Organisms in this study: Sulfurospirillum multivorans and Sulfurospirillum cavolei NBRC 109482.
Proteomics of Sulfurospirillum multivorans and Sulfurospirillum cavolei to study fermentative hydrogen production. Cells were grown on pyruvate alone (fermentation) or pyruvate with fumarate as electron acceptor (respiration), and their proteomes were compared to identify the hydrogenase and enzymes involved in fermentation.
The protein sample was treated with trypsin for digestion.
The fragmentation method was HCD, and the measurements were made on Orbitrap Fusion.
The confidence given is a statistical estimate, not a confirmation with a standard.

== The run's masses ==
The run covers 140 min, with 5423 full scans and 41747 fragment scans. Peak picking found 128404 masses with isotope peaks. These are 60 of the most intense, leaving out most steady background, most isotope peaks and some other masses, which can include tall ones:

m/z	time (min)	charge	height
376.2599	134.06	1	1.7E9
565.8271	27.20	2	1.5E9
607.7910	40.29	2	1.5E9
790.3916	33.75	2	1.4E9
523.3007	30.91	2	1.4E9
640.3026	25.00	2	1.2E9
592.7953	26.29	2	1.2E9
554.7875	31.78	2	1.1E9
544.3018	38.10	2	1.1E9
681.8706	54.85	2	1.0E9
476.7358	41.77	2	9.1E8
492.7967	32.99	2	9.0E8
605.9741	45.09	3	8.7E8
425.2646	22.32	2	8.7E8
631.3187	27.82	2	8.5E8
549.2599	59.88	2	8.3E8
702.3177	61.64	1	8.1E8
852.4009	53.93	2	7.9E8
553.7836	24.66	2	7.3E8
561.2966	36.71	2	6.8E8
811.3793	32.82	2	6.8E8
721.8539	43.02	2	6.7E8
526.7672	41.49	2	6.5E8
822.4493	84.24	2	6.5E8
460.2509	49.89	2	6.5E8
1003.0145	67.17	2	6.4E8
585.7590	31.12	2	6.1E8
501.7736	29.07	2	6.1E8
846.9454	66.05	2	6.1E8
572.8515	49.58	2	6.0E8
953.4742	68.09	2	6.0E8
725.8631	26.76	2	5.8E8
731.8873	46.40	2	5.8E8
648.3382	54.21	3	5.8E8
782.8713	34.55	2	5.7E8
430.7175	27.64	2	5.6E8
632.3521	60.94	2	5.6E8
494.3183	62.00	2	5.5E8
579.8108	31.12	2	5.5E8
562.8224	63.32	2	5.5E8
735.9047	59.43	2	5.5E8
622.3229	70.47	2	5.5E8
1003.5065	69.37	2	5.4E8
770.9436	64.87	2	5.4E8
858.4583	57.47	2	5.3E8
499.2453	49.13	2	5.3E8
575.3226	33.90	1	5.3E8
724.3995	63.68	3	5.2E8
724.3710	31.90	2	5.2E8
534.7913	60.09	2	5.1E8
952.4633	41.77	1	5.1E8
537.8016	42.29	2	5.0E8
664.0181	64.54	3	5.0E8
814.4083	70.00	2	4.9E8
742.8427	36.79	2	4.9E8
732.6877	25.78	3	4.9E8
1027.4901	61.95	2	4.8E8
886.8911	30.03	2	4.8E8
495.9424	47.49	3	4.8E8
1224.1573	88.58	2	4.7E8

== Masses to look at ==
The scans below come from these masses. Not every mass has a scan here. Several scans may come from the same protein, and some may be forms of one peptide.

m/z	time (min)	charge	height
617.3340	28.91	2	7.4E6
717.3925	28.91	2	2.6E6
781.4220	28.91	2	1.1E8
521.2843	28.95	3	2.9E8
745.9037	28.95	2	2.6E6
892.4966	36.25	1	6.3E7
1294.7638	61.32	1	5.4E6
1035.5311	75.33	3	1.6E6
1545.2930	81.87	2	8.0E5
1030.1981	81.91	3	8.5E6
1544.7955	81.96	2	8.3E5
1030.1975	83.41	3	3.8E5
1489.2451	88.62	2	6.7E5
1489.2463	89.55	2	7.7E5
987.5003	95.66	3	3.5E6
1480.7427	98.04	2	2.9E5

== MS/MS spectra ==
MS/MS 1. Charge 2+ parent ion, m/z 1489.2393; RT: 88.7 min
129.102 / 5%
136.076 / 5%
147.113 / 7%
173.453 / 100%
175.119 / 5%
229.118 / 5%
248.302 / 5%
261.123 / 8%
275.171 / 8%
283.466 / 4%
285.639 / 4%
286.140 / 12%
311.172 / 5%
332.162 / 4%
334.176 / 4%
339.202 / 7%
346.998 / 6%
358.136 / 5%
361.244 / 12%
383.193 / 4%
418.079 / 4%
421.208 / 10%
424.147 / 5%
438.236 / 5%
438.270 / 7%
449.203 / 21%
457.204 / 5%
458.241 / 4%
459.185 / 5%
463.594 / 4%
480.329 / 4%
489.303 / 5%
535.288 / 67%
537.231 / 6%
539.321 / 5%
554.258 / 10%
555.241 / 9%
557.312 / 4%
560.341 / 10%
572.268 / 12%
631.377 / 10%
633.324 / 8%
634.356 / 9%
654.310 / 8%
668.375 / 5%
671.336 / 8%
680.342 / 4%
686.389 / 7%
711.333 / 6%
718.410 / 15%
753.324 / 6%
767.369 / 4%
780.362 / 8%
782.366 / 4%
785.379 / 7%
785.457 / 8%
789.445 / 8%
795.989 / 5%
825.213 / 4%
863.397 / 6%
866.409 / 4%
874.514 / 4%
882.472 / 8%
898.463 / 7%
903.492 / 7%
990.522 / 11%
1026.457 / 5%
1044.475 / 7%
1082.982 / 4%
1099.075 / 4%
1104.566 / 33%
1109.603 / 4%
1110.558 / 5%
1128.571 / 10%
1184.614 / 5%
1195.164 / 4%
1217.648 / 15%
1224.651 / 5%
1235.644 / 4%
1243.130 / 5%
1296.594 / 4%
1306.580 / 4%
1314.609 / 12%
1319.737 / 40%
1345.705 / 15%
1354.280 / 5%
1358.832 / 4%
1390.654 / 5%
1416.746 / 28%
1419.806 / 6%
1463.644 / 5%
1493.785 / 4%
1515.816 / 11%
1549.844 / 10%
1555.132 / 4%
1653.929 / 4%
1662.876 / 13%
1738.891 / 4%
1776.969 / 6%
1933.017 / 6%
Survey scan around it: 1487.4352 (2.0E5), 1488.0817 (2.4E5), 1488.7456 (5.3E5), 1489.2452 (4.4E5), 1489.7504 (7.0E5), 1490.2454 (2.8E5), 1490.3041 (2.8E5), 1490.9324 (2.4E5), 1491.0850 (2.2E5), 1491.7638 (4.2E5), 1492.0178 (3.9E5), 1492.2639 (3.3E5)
First choice: DLGYIAM[+15.9949]TYGNVFVAQINSNASAAQTIK at M+1 [firm]
Fragment matches:
147.11 y1
361.24 y3
489.30 y4
560.34 y5
631.38 y6
718.41 y7
789.45 y8
903.49 y9
990.52 y10
1104.57 y11
1217.65 y12
1345.71 y13
1416.75 y14
1515.82 y15
1662.88 y16
1933.02 y19
1099.08 y21^2
229.12 b2
286.14 b3
449.20 b4
633.32 b6
780.36 b7
1044.48 b9
1314.61 b12
129.10 y1-18
863.40 b8-18
1026.46 b9-18
1296.59 b12-18
421.21 a4
332.16 int. IAM[+15.9949]
334.18 int. LGY
136.08 Y immonium

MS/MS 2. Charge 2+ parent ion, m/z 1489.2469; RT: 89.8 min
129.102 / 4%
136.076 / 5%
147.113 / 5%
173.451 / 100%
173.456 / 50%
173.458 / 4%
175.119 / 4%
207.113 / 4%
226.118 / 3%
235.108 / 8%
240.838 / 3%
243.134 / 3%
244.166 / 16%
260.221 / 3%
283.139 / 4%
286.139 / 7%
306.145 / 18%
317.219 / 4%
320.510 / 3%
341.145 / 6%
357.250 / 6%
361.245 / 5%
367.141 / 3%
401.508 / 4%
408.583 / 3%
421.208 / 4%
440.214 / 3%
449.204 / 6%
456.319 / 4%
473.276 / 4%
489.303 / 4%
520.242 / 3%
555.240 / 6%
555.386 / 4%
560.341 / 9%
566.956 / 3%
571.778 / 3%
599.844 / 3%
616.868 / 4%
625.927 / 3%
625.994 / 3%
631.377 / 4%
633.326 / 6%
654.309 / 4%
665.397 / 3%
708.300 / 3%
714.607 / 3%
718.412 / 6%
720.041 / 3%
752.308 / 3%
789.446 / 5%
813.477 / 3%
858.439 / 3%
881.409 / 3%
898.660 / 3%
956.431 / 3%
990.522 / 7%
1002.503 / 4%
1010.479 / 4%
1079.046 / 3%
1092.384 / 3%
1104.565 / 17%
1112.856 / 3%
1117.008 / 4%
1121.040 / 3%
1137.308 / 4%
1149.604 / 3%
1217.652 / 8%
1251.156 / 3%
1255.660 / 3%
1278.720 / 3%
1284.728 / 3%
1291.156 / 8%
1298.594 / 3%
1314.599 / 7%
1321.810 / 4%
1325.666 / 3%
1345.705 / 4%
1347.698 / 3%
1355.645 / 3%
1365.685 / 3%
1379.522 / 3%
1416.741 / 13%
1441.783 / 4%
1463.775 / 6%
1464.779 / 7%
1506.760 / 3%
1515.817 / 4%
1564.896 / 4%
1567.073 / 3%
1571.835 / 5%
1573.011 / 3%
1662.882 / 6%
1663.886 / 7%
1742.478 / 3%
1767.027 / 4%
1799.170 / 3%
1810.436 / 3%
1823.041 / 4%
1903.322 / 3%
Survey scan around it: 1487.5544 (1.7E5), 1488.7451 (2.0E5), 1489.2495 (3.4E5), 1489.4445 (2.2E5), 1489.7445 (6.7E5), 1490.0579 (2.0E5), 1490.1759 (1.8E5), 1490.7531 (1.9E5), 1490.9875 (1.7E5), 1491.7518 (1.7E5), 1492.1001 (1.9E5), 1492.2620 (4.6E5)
First choice: DLGYIAM[+15.9949]TYGNVFVAQINSNASAAQTIK at M+1 [firm]
Fragment matches:
147.11 y1
361.25 y3
489.30 y4
560.34 y5
631.38 y6
718.41 y7
789.45 y8
990.52 y10
1104.57 y11
1217.65 y12
1345.71 y13
1416.74 y14
1515.82 y15
1662.88 y16
286.14 b3
449.20 b4
633.33 b6
881.41 b8
1314.60 b12
129.10 y1-18
1365.69 y26-18^2
421.21 a4
136.08 Y immonium
1663.89 y16+i

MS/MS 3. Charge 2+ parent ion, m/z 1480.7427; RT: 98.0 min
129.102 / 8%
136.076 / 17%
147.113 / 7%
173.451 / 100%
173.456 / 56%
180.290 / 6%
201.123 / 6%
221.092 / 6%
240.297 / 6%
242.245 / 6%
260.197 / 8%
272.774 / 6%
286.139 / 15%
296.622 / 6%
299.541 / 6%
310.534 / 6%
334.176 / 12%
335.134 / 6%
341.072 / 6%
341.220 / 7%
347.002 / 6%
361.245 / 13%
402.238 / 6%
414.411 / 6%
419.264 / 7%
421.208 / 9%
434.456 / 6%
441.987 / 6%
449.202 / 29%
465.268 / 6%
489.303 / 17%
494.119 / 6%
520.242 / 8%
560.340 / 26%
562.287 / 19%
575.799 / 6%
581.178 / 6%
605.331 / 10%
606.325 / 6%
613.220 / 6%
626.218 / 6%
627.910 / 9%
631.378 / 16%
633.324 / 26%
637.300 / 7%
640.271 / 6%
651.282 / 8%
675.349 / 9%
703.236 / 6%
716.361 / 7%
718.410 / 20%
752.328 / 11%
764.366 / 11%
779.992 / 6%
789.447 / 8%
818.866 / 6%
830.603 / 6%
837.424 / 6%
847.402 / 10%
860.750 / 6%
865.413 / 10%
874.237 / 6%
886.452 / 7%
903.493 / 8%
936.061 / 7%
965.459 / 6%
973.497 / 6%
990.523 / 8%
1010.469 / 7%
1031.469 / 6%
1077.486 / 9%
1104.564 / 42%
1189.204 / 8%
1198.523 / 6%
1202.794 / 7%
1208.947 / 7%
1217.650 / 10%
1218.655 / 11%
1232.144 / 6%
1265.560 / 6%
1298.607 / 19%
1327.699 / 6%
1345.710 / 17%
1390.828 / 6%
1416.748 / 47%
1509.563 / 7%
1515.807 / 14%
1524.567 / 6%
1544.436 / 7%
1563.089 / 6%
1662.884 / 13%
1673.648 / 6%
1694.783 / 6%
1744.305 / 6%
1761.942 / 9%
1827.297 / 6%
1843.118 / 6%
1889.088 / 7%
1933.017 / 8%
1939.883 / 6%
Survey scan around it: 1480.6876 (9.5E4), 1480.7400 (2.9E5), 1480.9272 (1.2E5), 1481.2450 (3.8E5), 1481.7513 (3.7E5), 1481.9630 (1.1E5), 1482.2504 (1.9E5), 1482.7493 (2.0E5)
First choice: DLGYIAMTYGNVFVAQINSNASAAQTIK [firm]
Fragment matches:
147.11 y1
260.20 y2
361.25 y3
489.30 y4
560.34 y5
631.38 y6
718.41 y7
789.45 y8
903.49 y9
990.52 y10
1104.56 y11
1217.65 y12
1345.71 y13
1416.75 y14
1515.81 y15
1662.88 y16
1761.94 y17
1933.02 y19
286.14 b3
449.20 b4
562.29 b5
633.32 b6
764.37 b7
865.41 b8
1298.61 b12
129.10 y1-18
973.50 y10-17
1327.70 y13-18
847.40 b8-18
1010.47 b9-18
201.12 a2
421.21 a4
605.33 a6
221.09 int. GY
334.18 int. LGY
335.13 int. YGN
136.08 Y immonium
1218.66 y12+i

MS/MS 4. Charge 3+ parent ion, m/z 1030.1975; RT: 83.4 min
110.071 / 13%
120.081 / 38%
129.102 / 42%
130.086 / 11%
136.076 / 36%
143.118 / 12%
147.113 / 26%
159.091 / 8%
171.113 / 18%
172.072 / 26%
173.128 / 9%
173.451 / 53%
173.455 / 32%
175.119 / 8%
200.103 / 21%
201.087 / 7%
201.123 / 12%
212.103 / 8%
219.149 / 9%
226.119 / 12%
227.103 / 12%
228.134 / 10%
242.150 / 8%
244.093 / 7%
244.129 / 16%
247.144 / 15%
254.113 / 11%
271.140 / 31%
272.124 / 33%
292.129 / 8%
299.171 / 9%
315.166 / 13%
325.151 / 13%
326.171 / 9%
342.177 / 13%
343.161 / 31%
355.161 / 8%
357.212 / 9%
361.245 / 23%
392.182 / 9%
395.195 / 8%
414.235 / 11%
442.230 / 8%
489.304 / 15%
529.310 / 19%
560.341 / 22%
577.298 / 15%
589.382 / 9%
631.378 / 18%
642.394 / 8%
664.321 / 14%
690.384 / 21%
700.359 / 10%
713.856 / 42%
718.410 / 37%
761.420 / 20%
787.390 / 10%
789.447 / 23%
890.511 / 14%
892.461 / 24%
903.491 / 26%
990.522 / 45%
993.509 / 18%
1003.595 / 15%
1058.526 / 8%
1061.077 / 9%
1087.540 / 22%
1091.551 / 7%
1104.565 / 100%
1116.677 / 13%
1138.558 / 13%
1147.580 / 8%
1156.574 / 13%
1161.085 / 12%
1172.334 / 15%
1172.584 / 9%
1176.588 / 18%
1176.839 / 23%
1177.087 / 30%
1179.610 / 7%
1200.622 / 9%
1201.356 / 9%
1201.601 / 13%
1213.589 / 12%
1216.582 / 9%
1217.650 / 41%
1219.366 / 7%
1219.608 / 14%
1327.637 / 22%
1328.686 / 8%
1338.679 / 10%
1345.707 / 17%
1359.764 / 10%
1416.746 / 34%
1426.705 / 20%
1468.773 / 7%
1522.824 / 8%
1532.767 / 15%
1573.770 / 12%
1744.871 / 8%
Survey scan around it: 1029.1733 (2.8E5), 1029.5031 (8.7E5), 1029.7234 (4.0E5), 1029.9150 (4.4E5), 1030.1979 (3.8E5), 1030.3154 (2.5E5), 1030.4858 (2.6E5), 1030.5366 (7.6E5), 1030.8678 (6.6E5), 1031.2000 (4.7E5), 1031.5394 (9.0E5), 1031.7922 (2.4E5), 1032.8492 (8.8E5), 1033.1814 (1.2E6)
Against scan 3, the neutral mass is about 128.10 Da heavier. Shared peaks include scan 3's y7, y8, y9, y10, y11, y12, y13 and y14. Shifted by that mass: that scan's b3 to 414.24 (b4 here), b4 to 577.30 (b5 here), b5 to 690.38 (b6 here), b6 to 761.42 (b7 here), b7 to 892.46 (b8 here).
First choice: KDLGYIAMTYGNVFVAQINSNASAAQTIK [firm]
Fragment matches:
147.11 y1
361.25 y3
489.30 y4
560.34 y5
631.38 y6
718.41 y7
789.45 y8
903.49 y9
990.52 y10
1104.57 y11
1217.65 y12
1345.71 y13
1416.75 y14
244.13 b2
357.21 b3
414.24 b4
577.30 b5
690.38 b6
761.42 b7
892.46 b8
993.51 b9
1156.57 b10
1213.59 b11
1327.64 b12
664.32 b12^2
1426.71 b13
713.86 b13^2
1573.77 b14
787.39 b14^2
129.10 y1-18
130.09 y1-17
1087.54 y11-17
1200.62 y12-17
1328.69 y13-17
700.36 y14-17^2
226.12 b2-18
227.10 b2-17
1138.56 b10-18
1177.09 b22-18^2
143.12 int. LG-28
171.11 int. LG
172.07 int. GN
200.10 int. AQ
219.15 int. VF-28
228.13 int. IN
242.15 int. QI
247.14 int. VF
271.14 int. GNV
299.17 int. VAQ
315.17 int. INS
120.08 F immonium
136.08 Y immonium
Further peaks fit a co-eluting peptide: YLDFYNEIITFIPEKR/2 at m/z 1031.04, with y1 175.12, b3 392.18, y4 529.31, y5 642.39, y7 890.51, y8 1003.60, y9 1116.68, y11 1359.76, y12 1522.82, b12 1532.77

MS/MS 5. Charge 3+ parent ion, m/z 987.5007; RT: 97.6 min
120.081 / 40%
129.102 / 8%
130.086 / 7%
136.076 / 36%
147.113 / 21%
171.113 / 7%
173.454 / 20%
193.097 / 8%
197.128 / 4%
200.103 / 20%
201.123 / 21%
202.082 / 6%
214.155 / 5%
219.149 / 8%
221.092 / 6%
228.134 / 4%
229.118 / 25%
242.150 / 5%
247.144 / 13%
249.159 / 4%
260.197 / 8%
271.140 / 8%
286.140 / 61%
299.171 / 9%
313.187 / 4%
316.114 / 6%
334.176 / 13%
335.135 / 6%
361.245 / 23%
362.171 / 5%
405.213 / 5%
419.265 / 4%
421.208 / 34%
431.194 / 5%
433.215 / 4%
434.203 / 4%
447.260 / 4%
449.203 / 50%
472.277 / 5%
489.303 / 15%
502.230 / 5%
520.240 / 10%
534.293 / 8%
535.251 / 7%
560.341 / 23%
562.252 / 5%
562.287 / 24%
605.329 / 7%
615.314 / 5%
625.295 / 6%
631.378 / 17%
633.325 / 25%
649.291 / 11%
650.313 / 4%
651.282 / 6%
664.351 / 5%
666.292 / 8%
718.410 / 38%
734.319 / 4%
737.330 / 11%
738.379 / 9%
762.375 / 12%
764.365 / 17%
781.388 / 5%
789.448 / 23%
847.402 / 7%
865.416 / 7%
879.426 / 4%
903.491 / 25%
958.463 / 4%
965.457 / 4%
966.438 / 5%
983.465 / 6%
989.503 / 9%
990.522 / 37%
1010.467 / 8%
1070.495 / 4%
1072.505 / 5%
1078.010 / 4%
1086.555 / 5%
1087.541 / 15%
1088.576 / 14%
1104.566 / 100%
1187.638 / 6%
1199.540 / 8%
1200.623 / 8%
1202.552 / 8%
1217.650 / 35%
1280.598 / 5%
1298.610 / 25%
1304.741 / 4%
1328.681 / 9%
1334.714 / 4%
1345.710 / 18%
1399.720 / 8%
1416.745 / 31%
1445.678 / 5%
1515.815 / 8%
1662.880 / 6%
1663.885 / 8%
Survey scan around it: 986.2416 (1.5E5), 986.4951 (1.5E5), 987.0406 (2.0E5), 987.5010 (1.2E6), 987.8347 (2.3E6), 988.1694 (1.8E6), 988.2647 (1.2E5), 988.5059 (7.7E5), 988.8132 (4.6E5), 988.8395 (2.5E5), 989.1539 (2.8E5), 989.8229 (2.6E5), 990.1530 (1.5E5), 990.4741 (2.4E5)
The same neutral mass as scan 3, in a different charge state and at about the same time. The peaks in common include scan 3's y9, y10, y11, y12, y13, y14, y15 and y16.
First choice: DLGYIAMTYGNVFVAQINSNASAAQTIK [firm]
Fragment matches:
147.11 y1
260.20 y2
361.25 y3
489.30 y4
560.34 y5
631.38 y6
718.41 y7
789.45 y8
903.49 y9
990.52 y10
1104.57 y11
1217.65 y12
1345.71 y13
1416.75 y14
1515.82 y15
1662.88 y16
229.12 b2
286.14 b3
449.20 b4
562.29 b5
633.33 b6
764.37 b7
865.42 b8
1199.54 b11
1298.61 b12
1445.68 b13
129.10 y1-18
130.09 y1-17
472.28 y4-17
1086.56 y11-18
1087.54 y11-17
1200.62 y12-17
1328.68 y13-17
664.35 y13-18^2
1399.72 y14-17
431.19 b4-18
615.31 b6-18
847.40 b8-18
1010.47 b9-18
1280.60 b12-18
201.12 a2
421.21 a4
534.29 a5
605.33 a6
171.11 int. LG
193.10 int. GY-28
200.10 int. AQ
202.08 int. NS
214.16 int. QI-28
219.15 int. VF-28
221.09 int. GY
228.13 int. IN
242.15 int. QI
247.14 int. VF
271.14 int. GNV
299.17 int. VAQ
313.19 int. AQI
334.18 int. LGY
335.14 int. YGN
405.21 int. GYIA
434.20 int. YGNV
447.26 int. LGYI
120.08 F immonium
136.08 Y immonium
1663.89 y16+i

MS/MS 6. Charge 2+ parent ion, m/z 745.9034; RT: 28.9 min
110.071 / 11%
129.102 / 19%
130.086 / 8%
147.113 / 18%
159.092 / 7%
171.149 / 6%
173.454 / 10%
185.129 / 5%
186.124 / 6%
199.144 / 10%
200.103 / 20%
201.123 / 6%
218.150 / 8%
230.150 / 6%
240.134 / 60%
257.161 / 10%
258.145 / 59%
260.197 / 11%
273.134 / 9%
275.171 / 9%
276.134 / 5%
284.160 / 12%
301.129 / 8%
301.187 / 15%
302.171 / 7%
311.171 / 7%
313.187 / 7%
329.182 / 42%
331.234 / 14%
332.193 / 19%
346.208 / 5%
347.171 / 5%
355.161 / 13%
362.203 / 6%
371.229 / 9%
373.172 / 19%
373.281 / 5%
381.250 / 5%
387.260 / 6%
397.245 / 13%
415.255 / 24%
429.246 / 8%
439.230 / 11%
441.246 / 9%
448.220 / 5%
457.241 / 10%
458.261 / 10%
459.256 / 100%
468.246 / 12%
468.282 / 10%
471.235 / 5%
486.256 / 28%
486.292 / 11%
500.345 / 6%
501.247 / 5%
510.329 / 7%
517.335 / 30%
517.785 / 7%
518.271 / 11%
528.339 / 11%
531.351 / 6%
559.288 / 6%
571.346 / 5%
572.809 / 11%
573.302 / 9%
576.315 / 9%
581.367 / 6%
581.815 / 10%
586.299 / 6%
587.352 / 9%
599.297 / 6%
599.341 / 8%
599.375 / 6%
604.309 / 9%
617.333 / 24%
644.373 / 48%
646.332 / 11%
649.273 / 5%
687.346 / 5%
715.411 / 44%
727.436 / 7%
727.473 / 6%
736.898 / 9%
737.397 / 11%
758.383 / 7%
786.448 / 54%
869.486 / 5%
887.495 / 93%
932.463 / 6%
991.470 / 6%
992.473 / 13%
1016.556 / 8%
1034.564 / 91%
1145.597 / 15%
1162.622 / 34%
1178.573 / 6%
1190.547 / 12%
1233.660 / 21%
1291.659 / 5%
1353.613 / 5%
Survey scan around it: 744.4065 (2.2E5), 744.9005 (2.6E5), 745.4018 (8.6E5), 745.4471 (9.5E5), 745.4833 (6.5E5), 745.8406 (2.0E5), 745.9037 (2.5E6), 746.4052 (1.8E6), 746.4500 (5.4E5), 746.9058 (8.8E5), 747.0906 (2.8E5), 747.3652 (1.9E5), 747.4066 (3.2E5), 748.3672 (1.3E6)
First choice: GSIAQFTAAGKPSQK [firm]
Fragment matches:
147.11 y1
275.17 y2
362.20 y3
459.26 y4
587.35 y5
644.37 y6
715.41 y7
786.45 y8
887.50 y9
1034.56 y10
517.79 y10^2
1162.62 y11
581.82 y11^2
1233.66 y12
617.33 y12^2
258.15 b3
329.18 b4
457.24 b5
604.31 b6
129.10 y1-18
130.09 y1-17
257.16 y2-18
441.25 y4-18
869.49 y9-18
1016.56 y10-18
1145.60 y11-17
572.81 y11-18^2
573.30 y11-17^2
240.13 b3-18
311.17 b4-18
439.23 b5-18
586.30 b6-18
687.35 b7-18
758.38 b8-18
230.15 a3
301.19 a4
429.25 a5
576.32 a6
736.90 parent-18^2
185.13 int. IA
186.12 int. GK
200.10 int. AQ
201.12 int. SI
276.13 int. QF
313.19 int. IAQ
347.17 int. AQF
448.22 int. AQFT
737.40 parent-18^2+i

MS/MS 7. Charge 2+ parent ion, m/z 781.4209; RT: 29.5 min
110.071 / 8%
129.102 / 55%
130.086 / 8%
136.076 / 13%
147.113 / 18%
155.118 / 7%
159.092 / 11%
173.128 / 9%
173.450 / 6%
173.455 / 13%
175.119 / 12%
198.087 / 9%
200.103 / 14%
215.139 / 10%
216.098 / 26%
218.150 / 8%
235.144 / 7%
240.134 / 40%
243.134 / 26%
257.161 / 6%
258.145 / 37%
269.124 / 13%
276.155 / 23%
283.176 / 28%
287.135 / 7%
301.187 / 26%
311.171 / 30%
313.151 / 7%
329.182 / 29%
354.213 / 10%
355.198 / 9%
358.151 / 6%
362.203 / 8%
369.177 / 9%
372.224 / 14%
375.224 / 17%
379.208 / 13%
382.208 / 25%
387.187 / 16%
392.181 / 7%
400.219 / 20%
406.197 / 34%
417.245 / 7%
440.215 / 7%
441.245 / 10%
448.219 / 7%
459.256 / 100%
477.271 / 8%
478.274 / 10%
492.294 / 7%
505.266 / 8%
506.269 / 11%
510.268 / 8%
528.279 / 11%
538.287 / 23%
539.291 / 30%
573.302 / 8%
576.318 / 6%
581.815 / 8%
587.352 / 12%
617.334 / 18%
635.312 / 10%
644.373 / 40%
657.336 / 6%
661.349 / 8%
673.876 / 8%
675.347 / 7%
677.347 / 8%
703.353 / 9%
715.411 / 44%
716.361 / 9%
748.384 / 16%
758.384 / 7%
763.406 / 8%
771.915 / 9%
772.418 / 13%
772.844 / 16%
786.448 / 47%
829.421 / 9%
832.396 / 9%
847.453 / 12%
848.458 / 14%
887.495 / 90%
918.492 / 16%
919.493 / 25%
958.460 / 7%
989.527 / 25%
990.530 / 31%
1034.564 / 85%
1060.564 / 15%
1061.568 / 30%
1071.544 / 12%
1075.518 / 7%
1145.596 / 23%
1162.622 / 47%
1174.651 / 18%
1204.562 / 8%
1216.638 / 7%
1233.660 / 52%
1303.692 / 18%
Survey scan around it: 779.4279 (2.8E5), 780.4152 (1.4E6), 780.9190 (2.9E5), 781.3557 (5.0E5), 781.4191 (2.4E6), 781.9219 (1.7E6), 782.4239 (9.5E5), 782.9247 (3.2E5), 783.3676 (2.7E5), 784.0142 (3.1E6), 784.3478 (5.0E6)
Against scan 6, the neutral mass is about 71.03 Da heavier. The peaks in common include that scan's y7, y8, y9, y10, y11, y11^2, y12 and y12^2. Shifted by that mass: scan 6's b3 to 329.18 (b4 here), b4 to 400.22 (b5 here), b5 to 528.28 (b6 here), b6 to 675.35 (b7 here).
First choice: AGSIAQFTAAGKPSQK [firm]
Fragment matches:
147.11 y1
362.20 y3
459.26 y4
587.35 y5
644.37 y6
715.41 y7
786.45 y8
887.50 y9
1034.56 y10
1162.62 y11
581.82 y11^2
1233.66 y12
617.33 y12^2
673.88 y13^2
216.10 b3
329.18 b4
400.22 b5
528.28 b6
675.35 b7
129.10 y1-18
130.09 y1-17
257.16 y2-18
258.15 y2-17
441.25 y4-18
1145.60 y11-17
573.30 y11-17^2
1216.64 y12-17
198.09 b3-18
311.17 b4-18
382.21 b5-18
510.27 b6-18
657.34 b7-18
758.38 b8-18
829.42 b9-18
958.46 b11-17
301.19 a4
372.22 a5
772.42 parent-18^2
200.10 int. AQ
283.18 int. GKP
313.15 int. PSQ
354.21 int. AGKP
448.22 int. AQFT

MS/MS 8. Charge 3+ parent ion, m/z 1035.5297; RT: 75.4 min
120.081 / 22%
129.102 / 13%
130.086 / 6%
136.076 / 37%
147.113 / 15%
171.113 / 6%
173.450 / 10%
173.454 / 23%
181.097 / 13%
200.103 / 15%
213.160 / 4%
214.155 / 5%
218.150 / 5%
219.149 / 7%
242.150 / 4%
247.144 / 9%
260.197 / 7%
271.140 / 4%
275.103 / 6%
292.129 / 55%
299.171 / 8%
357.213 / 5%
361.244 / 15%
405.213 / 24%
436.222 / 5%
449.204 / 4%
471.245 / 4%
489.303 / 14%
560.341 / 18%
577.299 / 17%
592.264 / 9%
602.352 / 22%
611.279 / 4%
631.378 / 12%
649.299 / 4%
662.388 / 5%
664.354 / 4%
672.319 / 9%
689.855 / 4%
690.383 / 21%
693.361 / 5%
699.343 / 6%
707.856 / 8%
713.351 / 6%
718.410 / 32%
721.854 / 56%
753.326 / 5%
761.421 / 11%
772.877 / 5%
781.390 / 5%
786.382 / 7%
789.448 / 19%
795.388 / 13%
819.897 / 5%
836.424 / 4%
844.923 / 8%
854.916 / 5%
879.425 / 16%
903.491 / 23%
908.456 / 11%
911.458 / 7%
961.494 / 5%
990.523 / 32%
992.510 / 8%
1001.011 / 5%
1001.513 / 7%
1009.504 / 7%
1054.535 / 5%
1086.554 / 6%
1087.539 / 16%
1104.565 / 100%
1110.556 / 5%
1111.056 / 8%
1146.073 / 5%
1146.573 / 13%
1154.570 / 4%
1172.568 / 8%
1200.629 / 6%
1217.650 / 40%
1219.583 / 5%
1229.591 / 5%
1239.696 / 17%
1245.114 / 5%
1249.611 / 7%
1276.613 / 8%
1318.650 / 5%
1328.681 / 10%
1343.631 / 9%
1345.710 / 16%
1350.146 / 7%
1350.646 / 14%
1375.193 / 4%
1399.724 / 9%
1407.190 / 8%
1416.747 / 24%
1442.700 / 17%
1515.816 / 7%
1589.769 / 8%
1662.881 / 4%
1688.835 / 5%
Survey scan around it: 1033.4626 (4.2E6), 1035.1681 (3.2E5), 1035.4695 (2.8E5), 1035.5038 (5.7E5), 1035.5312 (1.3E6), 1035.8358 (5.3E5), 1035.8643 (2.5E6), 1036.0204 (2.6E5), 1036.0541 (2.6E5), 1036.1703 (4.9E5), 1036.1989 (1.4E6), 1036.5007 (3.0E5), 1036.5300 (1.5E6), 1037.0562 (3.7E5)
Against scan 4, this peptide measures about 16.00 Da heavier. Recurring here: that scan's y7, y8, y9, y10, y11, y12, y13 and y14. Shifted by that mass: that scan's b8 to 908.46, b9 to 1009.50, b10 to 1172.57, b11 to 1229.59, b12 to 1343.63.
First choice: KDLGYIAM[+15.9949]TYGNVFVAQINSNASAAQTIK [firm]
Fragment matches:
147.11 y1
260.20 y2
361.24 y3
489.30 y4
560.34 y5
631.38 y6
718.41 y7
789.45 y8
903.49 y9
990.52 y10
1104.57 y11
1217.65 y12
1345.71 y13
1416.75 y14
1515.82 y15
1662.88 y16
357.21 b3
577.30 b5
690.38 b6
761.42 b7
908.46 b8
1009.50 b9
1172.57 b10
1229.59 b11
1343.63 b12
672.32 b12^2
1442.70 b13
721.85 b13^2
1589.77 b14
795.39 b14^2
1688.84 b15
844.92 b15^2
1001.01 b18^2
129.10 y1-18
130.09 y1-17
1086.55 y11-18
1087.54 y11-17
1200.63 y12-17
1328.68 y13-17
664.35 y13-18^2
1399.72 y14-17
786.38 b14-18^2
662.39 a6
171.11 int. LG
200.10 int. AQ
214.16 int. QI-28
219.15 int. VF-28
242.15 int. QI
247.14 int. VF
271.14 int. GNV
299.17 int. VAQ
449.20 int. DLGY
120.08 F immonium
136.08 Y immonium
1001.51 b18^2+i
Further peaks fit a co-eluting peptide: YQLFNMANNAVLASGM[+15.9949]IEQIGEKESMAK/3 at m/z 1035.17, with y2 218.15, b2 292.13, b3 405.21, y4 436.22, y6 693.36, y8 879.43, y9 992.51, y11 1249.61

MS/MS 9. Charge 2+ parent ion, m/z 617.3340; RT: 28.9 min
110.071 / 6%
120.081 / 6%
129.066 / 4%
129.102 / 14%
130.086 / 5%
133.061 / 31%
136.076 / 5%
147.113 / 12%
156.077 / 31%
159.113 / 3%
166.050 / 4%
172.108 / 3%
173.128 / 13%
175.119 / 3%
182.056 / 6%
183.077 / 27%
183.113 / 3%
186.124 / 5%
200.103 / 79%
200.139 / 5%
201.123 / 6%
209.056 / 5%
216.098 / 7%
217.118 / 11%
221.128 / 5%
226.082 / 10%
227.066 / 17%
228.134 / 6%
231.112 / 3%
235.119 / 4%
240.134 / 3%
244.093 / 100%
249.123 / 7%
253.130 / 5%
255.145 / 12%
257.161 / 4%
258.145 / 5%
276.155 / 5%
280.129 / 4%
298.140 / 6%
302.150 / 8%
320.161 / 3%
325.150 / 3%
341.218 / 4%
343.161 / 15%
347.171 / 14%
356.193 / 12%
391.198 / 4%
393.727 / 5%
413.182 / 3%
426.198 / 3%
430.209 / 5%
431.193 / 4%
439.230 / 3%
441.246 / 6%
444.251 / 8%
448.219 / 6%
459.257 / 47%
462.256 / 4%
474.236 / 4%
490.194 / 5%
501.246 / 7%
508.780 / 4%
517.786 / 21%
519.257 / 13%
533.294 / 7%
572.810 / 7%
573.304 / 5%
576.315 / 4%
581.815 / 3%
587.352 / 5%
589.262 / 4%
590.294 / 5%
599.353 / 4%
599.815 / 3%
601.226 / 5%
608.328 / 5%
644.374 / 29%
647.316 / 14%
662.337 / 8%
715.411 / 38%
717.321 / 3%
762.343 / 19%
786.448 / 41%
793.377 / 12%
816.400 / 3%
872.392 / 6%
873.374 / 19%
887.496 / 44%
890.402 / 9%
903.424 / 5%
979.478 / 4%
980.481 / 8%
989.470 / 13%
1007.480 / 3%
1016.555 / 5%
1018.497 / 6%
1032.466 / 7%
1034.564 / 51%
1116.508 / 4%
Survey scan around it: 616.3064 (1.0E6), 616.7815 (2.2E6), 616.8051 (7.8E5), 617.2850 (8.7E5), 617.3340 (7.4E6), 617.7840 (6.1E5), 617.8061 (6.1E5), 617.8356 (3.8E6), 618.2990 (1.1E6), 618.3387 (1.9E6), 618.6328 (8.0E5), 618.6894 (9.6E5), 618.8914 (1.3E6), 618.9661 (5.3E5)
Against scan 6, this peptide measures about 257.14 Da lighter. The peaks in common include scan 6's y5, y6, y7, y8, y9, y10, y10^2 and y11^2. Shifted by that mass: scan 6's b5 to 200.10 (b2 here), b6 to 347.17 (b3 here).
First choice: AQFTAAGKPSQK [firm]
Fragment matches:
147.11 y1
459.26 y4
587.35 y5
644.37 y6
715.41 y7
786.45 y8
393.73 y8^2
887.50 y9
444.25 y9^2
1034.56 y10
517.79 y10^2
581.82 y11^2
200.10 b2
347.17 b3
448.22 b4
519.26 b5
590.29 b6
647.32 b7
129.10 y1-18
130.09 y1-17
257.16 y2-18
258.15 y2-17
441.25 y4-18
1016.56 y10-18
508.78 y10-18^2
572.81 y11-18^2
573.30 y11-17^2
183.08 b2-17
430.21 b4-18
431.19 b4-17
501.25 b5-18
172.11 a2
608.33 parent-18^2
129.07 int. AG
186.12 int. GK
216.10 int. SQ
221.13 int. FT-28
231.11 int. FT-18
249.12 int. FT
302.15 int. FTA-18
320.16 int. FTA
391.20 int. FTAA
120.08 F immonium

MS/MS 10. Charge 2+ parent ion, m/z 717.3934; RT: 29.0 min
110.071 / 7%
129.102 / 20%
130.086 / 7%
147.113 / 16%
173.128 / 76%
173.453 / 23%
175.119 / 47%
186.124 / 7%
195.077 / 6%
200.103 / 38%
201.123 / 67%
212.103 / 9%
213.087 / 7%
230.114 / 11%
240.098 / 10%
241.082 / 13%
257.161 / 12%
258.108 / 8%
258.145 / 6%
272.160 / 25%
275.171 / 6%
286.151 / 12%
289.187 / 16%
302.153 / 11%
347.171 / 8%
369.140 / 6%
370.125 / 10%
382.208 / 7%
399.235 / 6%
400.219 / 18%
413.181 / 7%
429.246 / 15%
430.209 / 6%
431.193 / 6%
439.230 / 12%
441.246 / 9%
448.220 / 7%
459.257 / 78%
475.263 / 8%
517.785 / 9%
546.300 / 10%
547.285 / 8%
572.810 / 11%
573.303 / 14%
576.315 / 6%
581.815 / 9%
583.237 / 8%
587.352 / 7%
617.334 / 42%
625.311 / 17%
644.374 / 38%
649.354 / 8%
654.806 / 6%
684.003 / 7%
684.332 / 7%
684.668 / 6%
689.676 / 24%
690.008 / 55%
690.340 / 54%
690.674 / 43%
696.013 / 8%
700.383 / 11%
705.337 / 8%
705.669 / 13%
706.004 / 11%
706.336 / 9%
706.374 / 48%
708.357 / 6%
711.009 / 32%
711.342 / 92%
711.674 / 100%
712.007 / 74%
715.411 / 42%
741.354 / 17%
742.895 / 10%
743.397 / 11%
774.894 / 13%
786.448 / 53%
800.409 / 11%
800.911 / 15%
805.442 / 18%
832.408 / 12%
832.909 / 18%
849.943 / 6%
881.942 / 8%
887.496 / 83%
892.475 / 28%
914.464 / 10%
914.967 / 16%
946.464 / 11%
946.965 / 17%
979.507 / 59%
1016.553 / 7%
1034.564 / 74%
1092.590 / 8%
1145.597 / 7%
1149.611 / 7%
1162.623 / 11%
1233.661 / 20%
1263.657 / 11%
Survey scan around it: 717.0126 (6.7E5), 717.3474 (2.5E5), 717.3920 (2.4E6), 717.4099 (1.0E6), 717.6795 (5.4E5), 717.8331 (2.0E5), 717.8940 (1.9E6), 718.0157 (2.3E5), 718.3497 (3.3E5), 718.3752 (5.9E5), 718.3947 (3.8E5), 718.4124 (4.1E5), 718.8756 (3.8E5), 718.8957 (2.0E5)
Against scan 6, this peptide measures about 57.02 Da lighter. Shared peaks include that scan's y8, y9, y10, y10^2, y11, y11^2, y12 and y12^2. Shifted by that mass: that scan's b3 to 201.12 (b2 here), b4 to 272.16 (b3 here), b5 to 400.22 (b4 here), b6 to 547.29 (b5 here).
First choice: SIAQFTAAGKPSQK [firm]
Fragment matches:
147.11 y1
275.17 y2
459.26 y4
587.35 y5
644.37 y6
715.41 y7
786.45 y8
887.50 y9
1034.56 y10
517.79 y10^2
1162.62 y11
581.82 y11^2
1233.66 y12
617.33 y12^2
201.12 b2
272.16 b3
400.22 b4
547.29 b5
129.10 y1-18
130.09 y1-17
257.16 y2-18
258.15 y2-17
441.25 y4-18
1016.55 y10-18
1145.60 y11-17
572.81 y11-18^2
573.30 y11-17^2
382.21 b4-18
173.13 a2
200.10 int. AAG
347.17 int. AQF
448.22 int. AQFT

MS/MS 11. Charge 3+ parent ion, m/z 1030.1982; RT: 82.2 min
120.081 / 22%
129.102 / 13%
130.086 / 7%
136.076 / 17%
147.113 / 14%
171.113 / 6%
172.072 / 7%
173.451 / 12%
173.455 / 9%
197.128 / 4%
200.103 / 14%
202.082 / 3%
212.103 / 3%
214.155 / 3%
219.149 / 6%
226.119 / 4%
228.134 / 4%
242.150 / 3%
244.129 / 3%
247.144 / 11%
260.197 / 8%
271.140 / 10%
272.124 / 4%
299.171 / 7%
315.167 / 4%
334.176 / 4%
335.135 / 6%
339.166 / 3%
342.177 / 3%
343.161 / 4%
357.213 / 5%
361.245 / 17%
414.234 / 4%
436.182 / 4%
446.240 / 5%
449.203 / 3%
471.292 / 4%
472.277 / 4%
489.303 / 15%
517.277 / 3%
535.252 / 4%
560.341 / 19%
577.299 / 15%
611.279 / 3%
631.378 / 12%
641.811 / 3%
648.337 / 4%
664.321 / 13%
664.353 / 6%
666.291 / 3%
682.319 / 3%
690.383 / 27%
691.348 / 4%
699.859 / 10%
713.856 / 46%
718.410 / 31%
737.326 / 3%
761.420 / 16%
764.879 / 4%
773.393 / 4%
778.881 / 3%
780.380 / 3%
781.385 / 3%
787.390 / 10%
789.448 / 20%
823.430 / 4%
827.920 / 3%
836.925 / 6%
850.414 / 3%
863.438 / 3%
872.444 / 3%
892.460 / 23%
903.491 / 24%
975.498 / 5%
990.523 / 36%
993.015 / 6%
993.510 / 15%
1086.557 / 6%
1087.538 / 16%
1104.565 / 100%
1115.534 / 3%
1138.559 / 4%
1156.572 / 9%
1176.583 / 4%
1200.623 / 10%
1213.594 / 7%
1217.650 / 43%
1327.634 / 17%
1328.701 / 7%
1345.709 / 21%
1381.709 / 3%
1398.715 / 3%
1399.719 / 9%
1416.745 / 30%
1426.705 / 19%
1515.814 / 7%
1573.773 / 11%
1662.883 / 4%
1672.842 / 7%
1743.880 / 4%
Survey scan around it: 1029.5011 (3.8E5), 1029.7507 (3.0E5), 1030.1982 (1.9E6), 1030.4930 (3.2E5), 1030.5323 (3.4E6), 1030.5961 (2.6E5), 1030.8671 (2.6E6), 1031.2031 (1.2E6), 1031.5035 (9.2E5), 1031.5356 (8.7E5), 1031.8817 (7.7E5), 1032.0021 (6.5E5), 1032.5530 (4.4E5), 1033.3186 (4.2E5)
Same precursor as scan 4. The peaks in common include that scan's y7, y8, y9, y10, y11, y12, y13 and y14.
First choice: KDLGYIAMTYGNVFVAQINSNASAAQTIK [firm]
Fragment matches:
147.11 y1
260.20 y2
361.25 y3
489.30 y4
560.34 y5
631.38 y6
718.41 y7
789.45 y8
903.49 y9
990.52 y10
1104.57 y11
1217.65 y12
1345.71 y13
1416.75 y14
1515.81 y15
1662.88 y16
244.13 b2
357.21 b3
414.23 b4
577.30 b5
690.38 b6
761.42 b7
892.46 b8
993.51 b9
1156.57 b10
1213.59 b11
1327.63 b12
664.32 b12^2
1426.71 b13
713.86 b13^2
1573.77 b14
787.39 b14^2
1672.84 b15
836.93 b15^2
1743.88 b16
872.44 b16^2
993.02 b18^2
129.10 y1-18
130.09 y1-17
471.29 y4-18
472.28 y4-17
1086.56 y11-18
1087.54 y11-17
1200.62 y12-17
664.35 y13-18^2
1399.72 y14-17
823.43 y16-17^2
226.12 b2-18
975.50 b9-18
1138.56 b10-18
778.88 b14-17^2
827.92 b15-18^2
863.44 b16-18^2
1398.72 a13
171.11 int. LG
172.07 int. GN
200.10 int. AQ
202.08 int. NS
214.16 int. QI-28
219.15 int. VF-28
228.13 int. IN
242.15 int. QI
247.14 int. VF
271.14 int. GNV
299.17 int. VAQ
315.17 int. INS
334.18 int. LGY
335.14 int. YGN
436.18 int. TYGN
446.24 int. FVAQ
449.20 int. DLGY
120.08 F immonium
136.08 Y immonium

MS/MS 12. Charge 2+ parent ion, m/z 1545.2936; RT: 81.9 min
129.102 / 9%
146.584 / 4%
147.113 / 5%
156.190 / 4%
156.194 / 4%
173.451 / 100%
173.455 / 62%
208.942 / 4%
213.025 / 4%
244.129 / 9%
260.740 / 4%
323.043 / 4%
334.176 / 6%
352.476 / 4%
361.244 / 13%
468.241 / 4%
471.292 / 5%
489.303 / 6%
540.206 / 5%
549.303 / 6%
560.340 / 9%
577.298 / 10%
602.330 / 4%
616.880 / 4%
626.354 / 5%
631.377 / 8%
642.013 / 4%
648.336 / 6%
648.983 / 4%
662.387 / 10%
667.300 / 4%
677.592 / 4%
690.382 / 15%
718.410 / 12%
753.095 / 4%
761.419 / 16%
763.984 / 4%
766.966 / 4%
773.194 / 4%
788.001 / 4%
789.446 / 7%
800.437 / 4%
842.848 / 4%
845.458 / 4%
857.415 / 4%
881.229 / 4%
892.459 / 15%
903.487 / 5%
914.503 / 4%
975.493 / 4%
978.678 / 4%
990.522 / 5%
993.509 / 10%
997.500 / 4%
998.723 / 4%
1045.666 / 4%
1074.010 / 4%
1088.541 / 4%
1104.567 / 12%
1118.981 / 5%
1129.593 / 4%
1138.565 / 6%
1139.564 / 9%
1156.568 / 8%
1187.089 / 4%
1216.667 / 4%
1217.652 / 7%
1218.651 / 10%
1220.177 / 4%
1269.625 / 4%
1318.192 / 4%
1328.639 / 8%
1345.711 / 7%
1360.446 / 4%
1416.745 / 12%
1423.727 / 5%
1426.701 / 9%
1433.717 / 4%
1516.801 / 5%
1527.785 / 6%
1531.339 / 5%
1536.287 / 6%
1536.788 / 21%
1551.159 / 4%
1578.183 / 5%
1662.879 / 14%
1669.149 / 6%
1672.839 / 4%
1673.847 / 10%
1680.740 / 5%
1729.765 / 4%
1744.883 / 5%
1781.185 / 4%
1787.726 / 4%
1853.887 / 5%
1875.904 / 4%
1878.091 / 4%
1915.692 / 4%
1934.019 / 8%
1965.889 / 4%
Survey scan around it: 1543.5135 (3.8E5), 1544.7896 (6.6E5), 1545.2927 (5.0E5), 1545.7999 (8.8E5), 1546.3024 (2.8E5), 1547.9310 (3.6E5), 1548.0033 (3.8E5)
First choice: KDLGYIAMTYGNVFVAQINSNASAAQTIK at M+1 [good]
Fragment matches:
147.11 y1
361.24 y3
489.30 y4
560.34 y5
631.38 y6
718.41 y7
789.45 y8
903.49 y9
990.52 y10
1104.57 y11
1217.65 y12
1345.71 y13
1416.75 y14
1662.88 y16
244.13 b2
577.30 b5
690.38 b6
761.42 b7
892.46 b8
993.51 b9
1156.57 b10
1426.70 b13
1672.84 b15
129.10 y1-18
471.29 y4-18
975.49 b9-18
1138.57 b10-18
549.30 a5
662.39 a6
1536.29 parent-17^2
334.18 int. LGY
1139.56 b10-18+i
1218.65 y12+i
1536.79 parent-17^2+i
1673.85 b15+i

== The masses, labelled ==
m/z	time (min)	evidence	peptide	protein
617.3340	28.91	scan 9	AQFTAAGKPSQK	por
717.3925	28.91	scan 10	SIAQFTAAGKPSQK	por
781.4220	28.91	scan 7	AGSIAQFTAAGKPSQK	por
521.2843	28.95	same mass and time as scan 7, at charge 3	AGSIAQFTAAGKPSQK	por
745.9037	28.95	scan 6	GSIAQFTAAGKPSQK	por
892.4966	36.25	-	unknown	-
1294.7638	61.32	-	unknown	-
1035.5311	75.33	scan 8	KDLGYIAM[+15.9949]TYGNVFVAQINSNASAAQTIK	por
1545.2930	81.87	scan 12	KDLGYIAMTYGNVFVAQINSNASAAQTIK at M+1	por
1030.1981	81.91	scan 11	KDLGYIAMTYGNVFVAQINSNASAAQTIK	por
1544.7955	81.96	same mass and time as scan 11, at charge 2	KDLGYIAMTYGNVFVAQINSNASAAQTIK	por
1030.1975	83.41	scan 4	KDLGYIAMTYGNVFVAQINSNASAAQTIK	por
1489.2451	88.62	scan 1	DLGYIAM[+15.9949]TYGNVFVAQINSNASAAQTIK at M+1	por
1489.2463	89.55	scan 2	DLGYIAM[+15.9949]TYGNVFVAQINSNASAAQTIK at M+1	por
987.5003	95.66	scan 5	DLGYIAMTYGNVFVAQINSNASAAQTIK	por
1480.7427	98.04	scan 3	DLGYIAMTYGNVFVAQINSNASAAQTIK	por

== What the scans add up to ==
- Scans 1, 2, 3, 4, 5, 6, 7, 8, 9, 10, 11 and 12: 6 peptides of Pyruvate-ferredoxin/flavodoxin oxidoreductase (por, A0AA86AQI5). These scans cover residues 1015-1059 of its 1187 residues.